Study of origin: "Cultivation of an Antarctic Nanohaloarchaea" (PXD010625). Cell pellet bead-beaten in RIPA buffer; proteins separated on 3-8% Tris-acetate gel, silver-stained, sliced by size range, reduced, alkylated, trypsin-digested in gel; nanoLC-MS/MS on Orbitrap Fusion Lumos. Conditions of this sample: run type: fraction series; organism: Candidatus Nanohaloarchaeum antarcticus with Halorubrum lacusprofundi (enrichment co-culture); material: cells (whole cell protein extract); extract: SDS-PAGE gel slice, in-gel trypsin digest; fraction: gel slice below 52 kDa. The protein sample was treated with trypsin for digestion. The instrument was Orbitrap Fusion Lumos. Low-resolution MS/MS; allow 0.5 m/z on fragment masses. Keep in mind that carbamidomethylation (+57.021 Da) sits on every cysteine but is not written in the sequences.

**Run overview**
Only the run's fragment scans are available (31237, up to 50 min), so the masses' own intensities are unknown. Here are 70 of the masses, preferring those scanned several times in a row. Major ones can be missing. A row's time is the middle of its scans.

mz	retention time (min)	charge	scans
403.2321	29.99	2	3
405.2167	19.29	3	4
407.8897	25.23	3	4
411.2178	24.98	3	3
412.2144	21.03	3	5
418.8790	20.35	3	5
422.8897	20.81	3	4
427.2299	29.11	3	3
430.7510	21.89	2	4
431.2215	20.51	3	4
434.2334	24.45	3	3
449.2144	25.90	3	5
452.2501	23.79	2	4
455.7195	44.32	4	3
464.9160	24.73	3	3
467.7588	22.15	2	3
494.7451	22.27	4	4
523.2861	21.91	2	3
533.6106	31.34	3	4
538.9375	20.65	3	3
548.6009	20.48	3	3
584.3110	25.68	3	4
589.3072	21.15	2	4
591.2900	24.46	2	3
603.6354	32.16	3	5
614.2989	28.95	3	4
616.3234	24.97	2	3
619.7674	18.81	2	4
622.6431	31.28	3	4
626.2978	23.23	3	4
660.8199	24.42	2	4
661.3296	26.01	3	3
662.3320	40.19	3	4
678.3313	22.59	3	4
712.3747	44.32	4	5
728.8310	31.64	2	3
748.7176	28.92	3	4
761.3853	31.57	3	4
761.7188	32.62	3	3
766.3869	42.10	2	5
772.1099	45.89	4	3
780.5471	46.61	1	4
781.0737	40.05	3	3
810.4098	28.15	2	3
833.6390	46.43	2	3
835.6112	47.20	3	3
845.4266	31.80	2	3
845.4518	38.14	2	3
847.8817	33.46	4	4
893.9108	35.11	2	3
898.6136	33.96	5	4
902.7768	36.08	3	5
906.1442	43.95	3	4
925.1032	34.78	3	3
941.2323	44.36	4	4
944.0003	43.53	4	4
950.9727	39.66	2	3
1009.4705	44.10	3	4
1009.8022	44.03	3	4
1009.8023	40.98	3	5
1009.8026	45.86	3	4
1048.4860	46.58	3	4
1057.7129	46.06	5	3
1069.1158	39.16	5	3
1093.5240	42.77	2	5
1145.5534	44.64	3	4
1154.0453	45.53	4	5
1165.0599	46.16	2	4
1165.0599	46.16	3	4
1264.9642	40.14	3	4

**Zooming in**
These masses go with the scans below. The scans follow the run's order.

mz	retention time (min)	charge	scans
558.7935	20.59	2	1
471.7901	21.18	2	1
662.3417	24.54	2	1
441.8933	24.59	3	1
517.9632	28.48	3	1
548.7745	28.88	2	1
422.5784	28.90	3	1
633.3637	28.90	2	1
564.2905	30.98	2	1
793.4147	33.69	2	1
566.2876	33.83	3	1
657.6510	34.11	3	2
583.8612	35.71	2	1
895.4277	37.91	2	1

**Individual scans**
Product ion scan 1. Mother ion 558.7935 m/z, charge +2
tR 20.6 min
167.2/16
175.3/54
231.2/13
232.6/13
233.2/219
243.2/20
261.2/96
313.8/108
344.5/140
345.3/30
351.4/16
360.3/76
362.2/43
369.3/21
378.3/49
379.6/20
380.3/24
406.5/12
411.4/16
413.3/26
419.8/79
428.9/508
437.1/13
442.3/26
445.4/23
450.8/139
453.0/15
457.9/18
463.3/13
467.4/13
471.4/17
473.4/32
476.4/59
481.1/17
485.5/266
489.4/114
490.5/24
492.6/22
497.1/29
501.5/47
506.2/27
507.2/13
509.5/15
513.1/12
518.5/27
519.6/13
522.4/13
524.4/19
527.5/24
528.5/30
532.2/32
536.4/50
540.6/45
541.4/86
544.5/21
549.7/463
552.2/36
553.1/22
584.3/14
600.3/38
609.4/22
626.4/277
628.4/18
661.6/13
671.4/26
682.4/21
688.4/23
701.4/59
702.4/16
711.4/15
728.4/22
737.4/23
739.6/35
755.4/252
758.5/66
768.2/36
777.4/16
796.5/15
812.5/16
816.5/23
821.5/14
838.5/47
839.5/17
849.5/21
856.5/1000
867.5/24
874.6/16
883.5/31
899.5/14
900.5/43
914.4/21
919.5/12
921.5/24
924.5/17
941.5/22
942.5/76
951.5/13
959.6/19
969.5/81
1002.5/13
Peak labels: 175.3 [y1 +R], 360.3 [y3 +GK], 489.4 [y4 +E], 626.4 [y5 +H], 313.8 [y5^2+], 755.4 [y6 +E], 856.5 [y7 +T], 428.9 [y7^2+], 969.5 [y8 +L], 485.5 [y8^2+], 261.2 [b2 +FL], 362.2 [b3 +T], 942.5 [b8], 609.4 [y5-17], 737.4 [y6-18], 838.5 [y7-18], 233.2 [a2], 600.3 [a5], 549.7 [prec-18^2+], 490.5 [y4 13C], 839.5 [y7-18 13C]
Ranked matches:
* FLTEHEGKR, probability 99%

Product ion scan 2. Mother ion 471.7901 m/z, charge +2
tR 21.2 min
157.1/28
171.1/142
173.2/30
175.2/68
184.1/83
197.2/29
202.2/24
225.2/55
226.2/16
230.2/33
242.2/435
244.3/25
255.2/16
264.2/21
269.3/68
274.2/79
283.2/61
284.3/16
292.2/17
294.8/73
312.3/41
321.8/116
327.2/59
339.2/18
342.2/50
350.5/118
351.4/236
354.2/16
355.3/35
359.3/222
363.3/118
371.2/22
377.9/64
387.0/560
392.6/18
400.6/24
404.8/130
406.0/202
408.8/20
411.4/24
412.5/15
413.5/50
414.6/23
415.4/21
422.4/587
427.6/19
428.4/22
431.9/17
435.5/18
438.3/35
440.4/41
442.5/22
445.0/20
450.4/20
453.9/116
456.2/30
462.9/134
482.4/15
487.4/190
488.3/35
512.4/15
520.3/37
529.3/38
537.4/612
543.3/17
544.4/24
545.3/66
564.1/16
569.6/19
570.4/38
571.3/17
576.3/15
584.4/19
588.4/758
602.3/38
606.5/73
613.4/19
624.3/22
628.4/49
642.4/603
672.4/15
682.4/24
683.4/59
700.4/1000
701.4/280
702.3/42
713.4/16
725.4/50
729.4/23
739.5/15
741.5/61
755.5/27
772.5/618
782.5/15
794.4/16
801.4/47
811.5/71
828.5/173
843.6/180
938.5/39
Peak labels: 175.2 [y1 +R], 359.3 [y3 +PS], 487.4 [y4 +K], 588.4 [y5 +T], 351.4 [y6^2+ +L], 772.5 [y7 +A], 387.0 [y7^2+], 843.6 [y8 +A], 422.4 [y8^2+], 171.1 [b2 +VA], 242.2 [b3 +A], 355.3 [b4 +L], 157.1 [y1-18], 570.4 [y5-18], 683.4 [y6-18], 755.5 [y7-17], 438.3 [b5-18], 428.4 [a5], 462.9 [prec-18^2+], 488.3 [y4 13C]
Ranked matches:
* VAALTKPSR, probability 99%

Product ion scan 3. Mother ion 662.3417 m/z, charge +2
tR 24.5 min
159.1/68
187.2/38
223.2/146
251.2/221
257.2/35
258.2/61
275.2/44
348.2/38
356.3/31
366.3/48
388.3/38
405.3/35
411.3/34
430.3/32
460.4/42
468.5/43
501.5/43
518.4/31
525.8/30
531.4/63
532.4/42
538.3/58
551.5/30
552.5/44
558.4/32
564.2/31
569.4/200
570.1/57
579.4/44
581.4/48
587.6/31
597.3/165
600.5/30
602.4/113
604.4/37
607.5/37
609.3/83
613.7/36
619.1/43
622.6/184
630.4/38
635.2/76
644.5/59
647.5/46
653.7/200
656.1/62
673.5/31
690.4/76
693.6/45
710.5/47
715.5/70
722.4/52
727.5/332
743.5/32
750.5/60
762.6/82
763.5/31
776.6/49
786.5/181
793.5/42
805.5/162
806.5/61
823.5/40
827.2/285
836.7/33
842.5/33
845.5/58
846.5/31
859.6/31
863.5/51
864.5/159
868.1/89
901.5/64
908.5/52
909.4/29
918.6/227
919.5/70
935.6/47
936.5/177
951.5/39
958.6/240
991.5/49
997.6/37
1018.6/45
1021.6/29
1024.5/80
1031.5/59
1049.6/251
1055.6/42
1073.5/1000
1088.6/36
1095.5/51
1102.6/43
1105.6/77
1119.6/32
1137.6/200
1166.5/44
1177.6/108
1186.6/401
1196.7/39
Peak labels: 460.4 [y4], 531.4 [y5 +A], 602.4 [y6 +A], 715.5 [y7 +L], 786.5 [y8 +A], 901.5 [y9 +D], 958.6 [y10 +G], 1073.5 [y11 +D], 1186.6 [y12 +L], 251.2 [b2 +HL], 366.3 [b3 +D], 538.3 [b5 +GD], 609.3 [b6 +A], 722.4 [b7 +L], 793.5 [b8 +A], 864.5 [b9 +A], 951.5 [b10 +S], 258.2 [y2-18], 1055.6 [y11-18], 348.2 [b3-18], 405.3 [b4-18], 223.2 [a2], 653.7 [prec-18^2+]
Ranked matches:
* HLDGDALAASPTR, probability 90%

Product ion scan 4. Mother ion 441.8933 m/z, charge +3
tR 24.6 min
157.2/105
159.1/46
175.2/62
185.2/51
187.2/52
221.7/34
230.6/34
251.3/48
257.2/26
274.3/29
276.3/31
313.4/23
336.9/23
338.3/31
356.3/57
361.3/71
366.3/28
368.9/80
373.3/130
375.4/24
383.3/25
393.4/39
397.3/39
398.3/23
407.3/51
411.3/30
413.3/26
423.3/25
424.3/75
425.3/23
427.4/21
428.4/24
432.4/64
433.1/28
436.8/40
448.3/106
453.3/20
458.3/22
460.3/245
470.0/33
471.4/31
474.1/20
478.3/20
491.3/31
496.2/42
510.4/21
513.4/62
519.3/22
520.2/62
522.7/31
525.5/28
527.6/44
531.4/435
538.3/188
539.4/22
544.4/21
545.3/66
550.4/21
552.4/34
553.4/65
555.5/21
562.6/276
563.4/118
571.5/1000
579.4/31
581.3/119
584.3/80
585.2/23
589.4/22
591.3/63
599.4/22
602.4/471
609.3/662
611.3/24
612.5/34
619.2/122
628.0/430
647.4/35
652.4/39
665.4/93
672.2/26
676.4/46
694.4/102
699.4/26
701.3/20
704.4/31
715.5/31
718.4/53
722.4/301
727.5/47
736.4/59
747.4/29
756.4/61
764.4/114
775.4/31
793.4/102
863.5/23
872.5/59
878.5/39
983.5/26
Same neutral mass as scan 3, at another charge and at about the same time. Recurring here: that scan's b5, b6, b7, b8, y4, y5, y6 and y7.
Peak labels: 175.2 [y1 +R], 276.3 [y2 +T], 373.3 [y3 +P], 460.3 [y4 +S], 531.4 [y5 +A], 602.4 [y6 +A], 715.5 [y7 +L], 251.3 [b2 +HL], 366.3 [b3 +D], 423.3 [b4 +G], 538.3 [b5 +D], 609.3 [b6 +A], 722.4 [b7 +L], 793.4 [b8 +A], 157.2 [y1-18], 513.4 [y5-18], 584.3 [y6-18], 520.2 [b5-18], 581.3 [a6], 694.4 [a7], 539.4 [b5 13C], 585.2 [y6-18 13C]
Ranked matches:
* HLDGDALAASPTR, probability 99%

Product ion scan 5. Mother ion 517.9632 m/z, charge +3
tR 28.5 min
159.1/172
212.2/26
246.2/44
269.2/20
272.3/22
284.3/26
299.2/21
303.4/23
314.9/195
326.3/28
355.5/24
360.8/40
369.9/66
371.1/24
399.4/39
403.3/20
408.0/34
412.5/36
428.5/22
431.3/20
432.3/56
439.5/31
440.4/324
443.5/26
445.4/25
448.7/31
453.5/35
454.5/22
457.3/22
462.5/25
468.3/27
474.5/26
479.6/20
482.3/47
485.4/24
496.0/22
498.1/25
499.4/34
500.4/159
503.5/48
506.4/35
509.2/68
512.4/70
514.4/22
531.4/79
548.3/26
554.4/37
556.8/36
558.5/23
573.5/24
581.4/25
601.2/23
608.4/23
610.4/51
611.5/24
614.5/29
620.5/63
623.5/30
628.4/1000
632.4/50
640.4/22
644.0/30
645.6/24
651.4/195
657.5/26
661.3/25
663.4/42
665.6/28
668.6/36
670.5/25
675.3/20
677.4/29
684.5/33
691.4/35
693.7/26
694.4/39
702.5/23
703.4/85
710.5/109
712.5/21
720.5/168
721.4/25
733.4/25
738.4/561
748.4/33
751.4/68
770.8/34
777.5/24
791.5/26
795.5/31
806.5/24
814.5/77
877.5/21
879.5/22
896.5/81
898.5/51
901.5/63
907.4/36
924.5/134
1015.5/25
Peak labels: 432.3 [y3 +ERK], 531.4 [y4 +V], 628.4 [y5 +P], 314.9 [y5^2+], 814.5 [y6 +W], 901.5 [y7 +S], 1015.5 [y8 +N], 440.4 [b4], 651.4 [b6 +PN], 738.4 [b7 +S], 924.5 [b8 +W], 703.4 [b12^2+], 610.4 [y5-18], 720.5 [b7-18], 896.5 [a8], 159.1 [immonium W], 611.5 [y5-18 13C]
Ranked matches:
* RLAVPNSWPVERK, probability 99%

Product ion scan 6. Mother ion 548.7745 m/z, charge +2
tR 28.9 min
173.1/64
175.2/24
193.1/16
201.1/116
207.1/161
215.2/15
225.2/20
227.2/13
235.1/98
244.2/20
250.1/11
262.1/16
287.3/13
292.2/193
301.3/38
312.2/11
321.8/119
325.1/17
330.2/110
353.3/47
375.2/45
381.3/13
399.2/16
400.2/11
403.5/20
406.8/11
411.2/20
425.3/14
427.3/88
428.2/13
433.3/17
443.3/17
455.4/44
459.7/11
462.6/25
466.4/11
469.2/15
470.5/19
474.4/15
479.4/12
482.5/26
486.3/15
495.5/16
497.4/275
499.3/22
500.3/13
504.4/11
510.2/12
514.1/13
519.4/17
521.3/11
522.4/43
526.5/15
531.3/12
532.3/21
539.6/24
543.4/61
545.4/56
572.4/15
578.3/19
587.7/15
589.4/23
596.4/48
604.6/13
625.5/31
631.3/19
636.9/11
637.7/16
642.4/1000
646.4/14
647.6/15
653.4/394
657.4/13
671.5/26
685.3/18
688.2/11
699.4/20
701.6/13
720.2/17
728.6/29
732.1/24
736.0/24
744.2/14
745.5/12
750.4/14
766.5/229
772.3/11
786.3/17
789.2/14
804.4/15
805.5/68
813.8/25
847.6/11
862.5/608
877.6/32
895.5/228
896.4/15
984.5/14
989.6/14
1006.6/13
Peak labels: 175.2 [y1 +R], 375.2 [y3 +AE], 545.4 [y5 +AV], 642.4 [y6 +P], 321.8 [y6^2+], 805.5 [y7 +Y], 862.5 [y8 +G], 235.1 [b2 +SF], 292.2 [b3 +G], 455.4 [b4 +Y], 207.1 [a2], 427.3 [a4]
Ranked matches:
* SFGYPAVAER, probability 99%

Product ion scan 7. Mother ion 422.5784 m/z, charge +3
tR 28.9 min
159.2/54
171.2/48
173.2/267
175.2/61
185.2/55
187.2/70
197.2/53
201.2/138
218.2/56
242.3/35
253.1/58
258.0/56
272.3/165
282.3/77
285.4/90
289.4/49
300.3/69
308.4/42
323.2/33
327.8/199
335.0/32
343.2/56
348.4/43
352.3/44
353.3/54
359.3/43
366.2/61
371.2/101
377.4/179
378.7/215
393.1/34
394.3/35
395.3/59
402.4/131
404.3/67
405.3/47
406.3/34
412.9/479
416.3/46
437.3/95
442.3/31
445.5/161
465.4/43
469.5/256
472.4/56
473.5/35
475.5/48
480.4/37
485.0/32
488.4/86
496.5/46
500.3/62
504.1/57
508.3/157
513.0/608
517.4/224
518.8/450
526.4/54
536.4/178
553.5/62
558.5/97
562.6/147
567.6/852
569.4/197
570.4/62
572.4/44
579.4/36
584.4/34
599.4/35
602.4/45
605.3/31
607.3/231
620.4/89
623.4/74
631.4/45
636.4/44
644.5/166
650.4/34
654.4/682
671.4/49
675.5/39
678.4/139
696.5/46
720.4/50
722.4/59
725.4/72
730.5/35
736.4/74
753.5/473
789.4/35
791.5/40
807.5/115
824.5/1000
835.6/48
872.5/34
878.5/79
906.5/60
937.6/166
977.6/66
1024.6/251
Peak labels: 218.2 [y2 +AK], 402.4 [y4 +LA], 517.4 [y5 +D], 654.4 [y6 +H], 327.8 [y6^2+], 753.5 [y7 +V], 377.4 [y7^2+], 824.5 [y8 +A], 412.9 [y8^2+], 937.6 [y9 +I], 469.5 [y9^2+], 1024.6 [y10 +S], 513.0 [y10^2+], 562.6 [y11^2+ +V], 242.3 [b3 +AAV], 442.3 [b5 +SI], 977.6 [b10], 201.2 [y2-17], 272.3 [y3-17], 500.3 [y5-17], 807.5 [y8-17]
Ranked matches:
* AAVSIAVHDLAAK, probability 99%

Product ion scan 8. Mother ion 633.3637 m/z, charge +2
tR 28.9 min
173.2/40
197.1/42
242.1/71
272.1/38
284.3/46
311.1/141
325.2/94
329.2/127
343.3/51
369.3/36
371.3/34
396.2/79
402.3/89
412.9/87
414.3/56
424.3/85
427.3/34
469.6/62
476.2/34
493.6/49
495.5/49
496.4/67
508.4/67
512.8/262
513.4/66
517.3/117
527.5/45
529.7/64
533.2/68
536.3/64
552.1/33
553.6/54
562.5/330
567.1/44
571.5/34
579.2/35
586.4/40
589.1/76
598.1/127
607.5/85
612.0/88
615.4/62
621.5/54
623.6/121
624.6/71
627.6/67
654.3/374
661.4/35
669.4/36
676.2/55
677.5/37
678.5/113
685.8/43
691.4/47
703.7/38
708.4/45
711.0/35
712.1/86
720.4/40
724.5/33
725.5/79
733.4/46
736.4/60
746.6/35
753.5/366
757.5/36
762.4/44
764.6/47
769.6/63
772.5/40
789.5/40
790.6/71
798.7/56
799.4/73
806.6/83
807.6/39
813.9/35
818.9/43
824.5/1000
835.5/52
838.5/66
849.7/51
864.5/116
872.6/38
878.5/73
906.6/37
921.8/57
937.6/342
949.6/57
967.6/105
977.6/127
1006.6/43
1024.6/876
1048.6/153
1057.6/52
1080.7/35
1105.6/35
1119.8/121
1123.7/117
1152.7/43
The same neutral mass as scan 7, in a different charge state and at about the same time. Shared peaks include scan 7's y6, y7, y8, y8^2+, y9, y10, y10^2+ and y11^2+.
Peak labels: 402.3 [y4], 517.3 [y5 +D], 654.3 [y6 +H], 753.5 [y7 +V], 824.5 [y8 +A], 412.9 [y8^2+], 937.6 [y9 +I], 1024.6 [y10 +S], 512.8 [y10^2+], 1123.7 [y11 +V], 562.5 [y11^2+], 598.1 [y12^2+ +A], 242.1 [b3 +AAV], 329.2 [b4 +S], 864.5 [b9], 977.6 [b10 +L], 1048.6 [b11 +A], 736.4 [y7-17], 806.6 [y8-18], 1006.6 [y10-18], 1105.6 [y11-18], 311.1 [b4-18], 424.3 [b5-18], 414.3 [a5], 949.6 [a10], 807.6 [y8-18 13C]
Ranked matches:
* AAVSIAVHDLAAK, probability 99%

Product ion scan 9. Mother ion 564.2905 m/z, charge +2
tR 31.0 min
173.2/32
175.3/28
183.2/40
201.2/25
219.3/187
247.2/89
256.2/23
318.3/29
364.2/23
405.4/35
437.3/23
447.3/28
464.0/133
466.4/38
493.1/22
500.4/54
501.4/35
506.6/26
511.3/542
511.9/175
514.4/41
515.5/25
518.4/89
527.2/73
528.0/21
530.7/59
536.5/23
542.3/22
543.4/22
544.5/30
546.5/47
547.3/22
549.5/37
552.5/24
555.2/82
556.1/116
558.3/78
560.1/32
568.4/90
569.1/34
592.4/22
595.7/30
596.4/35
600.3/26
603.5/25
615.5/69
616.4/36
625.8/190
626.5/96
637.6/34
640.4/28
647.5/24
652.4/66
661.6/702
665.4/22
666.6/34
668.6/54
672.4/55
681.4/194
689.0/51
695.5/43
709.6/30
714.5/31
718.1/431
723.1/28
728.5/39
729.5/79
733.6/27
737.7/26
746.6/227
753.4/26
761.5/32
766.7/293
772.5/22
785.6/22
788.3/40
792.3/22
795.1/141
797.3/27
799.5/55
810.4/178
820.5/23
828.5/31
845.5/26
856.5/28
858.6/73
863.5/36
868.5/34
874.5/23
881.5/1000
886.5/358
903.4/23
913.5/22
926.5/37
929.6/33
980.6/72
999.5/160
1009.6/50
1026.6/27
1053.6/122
Peak labels: 175.3 [y1 +R], 405.4 [y3 +TE], 518.4 [y4 +L], 681.4 [y5 +Y], 810.4 [y6 +E], 881.5 [y7 +A], 980.6 [y8 +V], 247.2 [b2 +FV], 318.3 [b3 +A], 447.3 [b4 +E], 863.5 [y7-18], 592.4 [b5-18], 219.3 [a2], 555.2 [prec-18^2+]
Ranked matches:
* FVAEYLTER, probability 95%

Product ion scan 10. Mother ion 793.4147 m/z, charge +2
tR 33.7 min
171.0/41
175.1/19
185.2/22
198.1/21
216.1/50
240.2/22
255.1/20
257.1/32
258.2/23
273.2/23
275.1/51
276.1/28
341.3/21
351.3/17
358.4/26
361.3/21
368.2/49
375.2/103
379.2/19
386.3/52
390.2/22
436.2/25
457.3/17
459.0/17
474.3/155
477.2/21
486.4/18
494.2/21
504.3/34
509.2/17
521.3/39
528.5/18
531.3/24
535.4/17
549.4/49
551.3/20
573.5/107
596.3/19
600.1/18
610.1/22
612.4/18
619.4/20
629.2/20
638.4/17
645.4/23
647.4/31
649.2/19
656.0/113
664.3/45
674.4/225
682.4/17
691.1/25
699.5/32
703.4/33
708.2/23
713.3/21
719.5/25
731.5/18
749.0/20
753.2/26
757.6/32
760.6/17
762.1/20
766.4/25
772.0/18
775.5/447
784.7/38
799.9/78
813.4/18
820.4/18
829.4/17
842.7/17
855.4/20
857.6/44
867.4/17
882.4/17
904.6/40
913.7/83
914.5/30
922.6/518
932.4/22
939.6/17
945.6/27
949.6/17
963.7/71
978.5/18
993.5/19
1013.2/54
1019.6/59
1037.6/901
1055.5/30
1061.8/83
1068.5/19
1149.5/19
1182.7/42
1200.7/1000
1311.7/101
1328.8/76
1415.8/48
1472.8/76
Peak labels: 175.1 [y1 +R], 375.2 [y3 +VT], 474.3 [y4 +V], 573.5 [y5 +V], 674.4 [y6 +T], 775.5 [y7 +T], 922.6 [y8 +F], 1037.6 [y9 +D], 1200.7 [y10 +Y], 1328.8 [y11 +Q], 1415.8 [y12 +S], 1472.8 [y13 +G], 171.0 [b2 +LG], 386.3 [b4 +SQ], 549.4 [b5 +Y], 664.3 [b6 +D], 757.6 [y7-18], 904.6 [y8-18], 1019.6 [y9-18], 1182.7 [y10-18], 1311.7 [y11-17], 656.0 [y11-18^2+], 240.2 [b3-18], 368.2 [b4-18], 531.3 [b5-18], 647.4 [b6-17], 521.3 [a5]
Ranked matches:
* LGSQYDFTTVVVTR, probability 99%

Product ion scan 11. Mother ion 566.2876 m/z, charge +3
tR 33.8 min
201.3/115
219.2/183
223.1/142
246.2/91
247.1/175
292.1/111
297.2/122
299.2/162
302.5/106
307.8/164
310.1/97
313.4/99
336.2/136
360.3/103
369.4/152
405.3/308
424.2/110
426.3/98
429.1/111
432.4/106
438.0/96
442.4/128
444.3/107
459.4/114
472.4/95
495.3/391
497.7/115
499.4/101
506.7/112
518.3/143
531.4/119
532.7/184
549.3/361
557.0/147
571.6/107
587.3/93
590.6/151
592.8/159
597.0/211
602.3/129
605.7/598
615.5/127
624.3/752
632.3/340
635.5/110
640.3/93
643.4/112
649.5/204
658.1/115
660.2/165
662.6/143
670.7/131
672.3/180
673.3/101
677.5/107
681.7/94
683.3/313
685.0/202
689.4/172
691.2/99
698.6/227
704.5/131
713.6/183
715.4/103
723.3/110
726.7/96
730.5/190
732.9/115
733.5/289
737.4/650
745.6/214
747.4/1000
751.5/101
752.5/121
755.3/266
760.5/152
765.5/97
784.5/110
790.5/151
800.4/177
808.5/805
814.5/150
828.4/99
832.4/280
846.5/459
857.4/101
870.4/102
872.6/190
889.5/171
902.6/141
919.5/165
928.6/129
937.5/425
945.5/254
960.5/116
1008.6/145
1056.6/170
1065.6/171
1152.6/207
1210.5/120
Peak labels: 495.3 [y4], 624.3 [y5 +E], 737.4 [y6 +L], 808.5 [y7 +A], 937.5 [y8 +E], 1065.6 [y10 +GA], 1152.6 [y11 +S], 247.1 [b2 +VF], 360.3 [b3 +L], 632.3 [b6 +ANS], 689.4 [b7 +G], 760.5 [b8 +A], 889.5 [b9 +E], 960.5 [b10 +A], 292.1 [y2-18]
Ranked matches:
* VFLANSGAEALENAYK, probability 99%

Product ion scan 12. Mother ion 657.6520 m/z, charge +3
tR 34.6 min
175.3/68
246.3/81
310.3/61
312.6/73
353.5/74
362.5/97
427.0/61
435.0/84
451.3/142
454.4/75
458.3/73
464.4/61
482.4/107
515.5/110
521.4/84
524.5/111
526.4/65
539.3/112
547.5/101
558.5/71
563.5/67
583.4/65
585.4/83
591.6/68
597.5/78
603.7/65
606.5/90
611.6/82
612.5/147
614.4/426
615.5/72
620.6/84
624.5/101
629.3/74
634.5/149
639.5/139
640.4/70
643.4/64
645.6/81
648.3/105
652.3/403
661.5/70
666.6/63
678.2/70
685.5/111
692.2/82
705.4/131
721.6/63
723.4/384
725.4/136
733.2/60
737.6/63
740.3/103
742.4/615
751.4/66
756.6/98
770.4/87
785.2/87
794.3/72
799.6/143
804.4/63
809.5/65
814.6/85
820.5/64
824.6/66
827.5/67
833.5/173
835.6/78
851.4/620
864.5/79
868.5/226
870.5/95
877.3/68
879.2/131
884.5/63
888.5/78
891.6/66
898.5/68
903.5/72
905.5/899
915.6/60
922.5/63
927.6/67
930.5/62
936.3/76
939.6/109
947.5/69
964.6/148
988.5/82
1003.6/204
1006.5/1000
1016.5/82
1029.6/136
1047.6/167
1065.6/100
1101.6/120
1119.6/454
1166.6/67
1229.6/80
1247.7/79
Peak labels: 175.3 [y1 +R], 451.3 [y3 +FE], 614.4 [y4 +Y], 742.4 [y5 +Q], 905.5 [y6 +Y], 1006.5 [y7 +T], 1119.6 [y8 +L], 1247.7 [y9 +Q], 624.5 [y9^2+], 539.3 [b5], 652.3 [b6 +L], 723.4 [b7 +A], 362.5 [b7^2+], 851.4 [b8 +Q], 964.6 [b9 +L], 1065.6 [b10 +T], 898.5 [b15^2+], 725.4 [y5-17], 888.5 [y6-17], 1101.6 [y8-18], 1229.6 [y9-18], 464.4 [b4-18], 634.5 [b6-18], 705.4 [b7-18], 833.5 [b8-18], 947.5 [b9-17], 1047.6 [b10-18], 524.5 [b10-18^2+], 615.5 [y4 13C]
Ranked matches:
* EHSQGLAQLTYQYFER isolated at M+1, probability 99%

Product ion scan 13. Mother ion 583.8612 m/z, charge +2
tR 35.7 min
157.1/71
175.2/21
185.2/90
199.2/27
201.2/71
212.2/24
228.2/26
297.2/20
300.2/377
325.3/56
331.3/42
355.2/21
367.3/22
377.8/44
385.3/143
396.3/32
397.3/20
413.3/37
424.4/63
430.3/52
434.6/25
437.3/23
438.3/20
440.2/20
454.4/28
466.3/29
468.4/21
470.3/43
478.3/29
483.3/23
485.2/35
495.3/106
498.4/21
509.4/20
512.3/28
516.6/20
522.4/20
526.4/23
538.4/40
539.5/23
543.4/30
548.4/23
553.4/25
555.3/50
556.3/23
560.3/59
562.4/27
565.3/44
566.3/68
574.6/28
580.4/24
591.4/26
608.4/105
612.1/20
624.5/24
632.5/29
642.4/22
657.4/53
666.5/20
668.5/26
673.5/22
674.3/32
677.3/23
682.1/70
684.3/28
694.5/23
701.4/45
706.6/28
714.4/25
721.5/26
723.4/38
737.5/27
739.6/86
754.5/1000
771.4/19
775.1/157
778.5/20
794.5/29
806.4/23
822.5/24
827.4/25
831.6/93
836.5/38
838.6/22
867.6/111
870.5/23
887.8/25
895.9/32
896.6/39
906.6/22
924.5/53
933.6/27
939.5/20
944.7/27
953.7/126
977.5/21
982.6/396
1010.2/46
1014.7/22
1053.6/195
Peak labels: 331.3 [y3 +AIK], 430.3 [y4 +V], 543.4 [y5 +I], 657.4 [y6 +N], 754.5 [y7 +P], 867.6 [y8 +I], 982.6 [y9 +D], 1053.6 [y10 +A], 185.2 [b2 +LA], 300.2 [b3 +D], 836.5 [b8], 526.4 [y5-17], 385.3 [a4]
Ranked matches:
* LADIPNIVAIK, probability 99%

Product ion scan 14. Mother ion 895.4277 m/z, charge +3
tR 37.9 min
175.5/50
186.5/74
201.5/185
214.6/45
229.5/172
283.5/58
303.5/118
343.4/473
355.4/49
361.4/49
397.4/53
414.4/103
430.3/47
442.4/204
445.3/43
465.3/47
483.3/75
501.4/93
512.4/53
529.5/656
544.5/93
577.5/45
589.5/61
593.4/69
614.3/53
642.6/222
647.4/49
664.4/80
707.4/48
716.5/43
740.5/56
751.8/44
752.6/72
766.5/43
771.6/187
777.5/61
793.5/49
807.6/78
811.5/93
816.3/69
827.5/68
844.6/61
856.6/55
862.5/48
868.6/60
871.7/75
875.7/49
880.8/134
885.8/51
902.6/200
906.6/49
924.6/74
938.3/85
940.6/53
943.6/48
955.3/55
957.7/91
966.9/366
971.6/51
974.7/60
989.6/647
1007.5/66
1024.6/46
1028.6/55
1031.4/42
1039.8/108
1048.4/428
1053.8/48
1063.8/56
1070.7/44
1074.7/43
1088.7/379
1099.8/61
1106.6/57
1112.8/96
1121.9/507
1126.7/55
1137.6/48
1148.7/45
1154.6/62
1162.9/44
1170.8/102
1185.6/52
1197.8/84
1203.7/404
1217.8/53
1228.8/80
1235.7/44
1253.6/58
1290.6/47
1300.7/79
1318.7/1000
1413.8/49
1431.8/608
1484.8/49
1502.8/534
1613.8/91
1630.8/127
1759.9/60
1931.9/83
Peak labels: 303.5 [y2 +KR], 529.5 [y4 +PE], 642.6 [y5 +I], 771.6 [y6 +E], 902.6 [y7 +M], 989.6 [y8 +S], 1088.7 [y9 +V], 1203.7 [y10 +D], 1318.7 [y11 +D], 1431.8 [y12 +I], 716.5 [y12^2+], 1502.8 [y13 +A], 1630.8 [y14 +Q], 816.3 [y14^2+], 544.5 [y14^3+], 1759.9 [y15 +E], 880.8 [y15^2+], 938.3 [y16^2+ +D], 1931.9 [y17 +G], 966.9 [y17^2+], 1048.4 [y18^2+ +Y], 1121.9 [y19^2+ +F], 229.5 [b2 +DL], 343.4 [b3 +N], 442.4 [b4 +V], 589.5 [b5 +F], 924.6 [b8 +YGD], 1053.8 [b9 +E], 1126.7 [b20^2+], 971.6 [y8-18], 1070.7 [y9-18], 1185.6 [y10-18], 1613.8 [y14-17], 1112.8 [y19-18^2+], 906.6 [b8-18], 1235.7 [b11-17], 414.4 [y3-18 or a4]
Ranked matches:
* DLNVFYGDEQAIDDVSMEIPEKR isolated at M+1, probability 95%

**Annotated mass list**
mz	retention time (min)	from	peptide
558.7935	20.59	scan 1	FLTEHEGKR
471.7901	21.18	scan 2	VAALTKPSR
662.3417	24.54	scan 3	HLDGDALAASPTR
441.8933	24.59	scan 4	HLDGDALAASPTR
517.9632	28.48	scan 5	RLAVPNSWPVERK
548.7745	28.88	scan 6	SFGYPAVAER
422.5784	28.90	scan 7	AAVSIAVHDLAAK
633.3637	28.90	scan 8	AAVSIAVHDLAAK
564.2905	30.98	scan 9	FVAEYLTER
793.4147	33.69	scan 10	LGSQYDFTTVVVTR
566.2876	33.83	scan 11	VFLANSGAEALENAYK
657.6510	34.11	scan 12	EHSQGLAQLTYQYFER isolated at M+1
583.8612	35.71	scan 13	LADIPNIVAIK
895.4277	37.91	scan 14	DLNVFYGDEQAIDDVSMEIPEKR isolated at M+1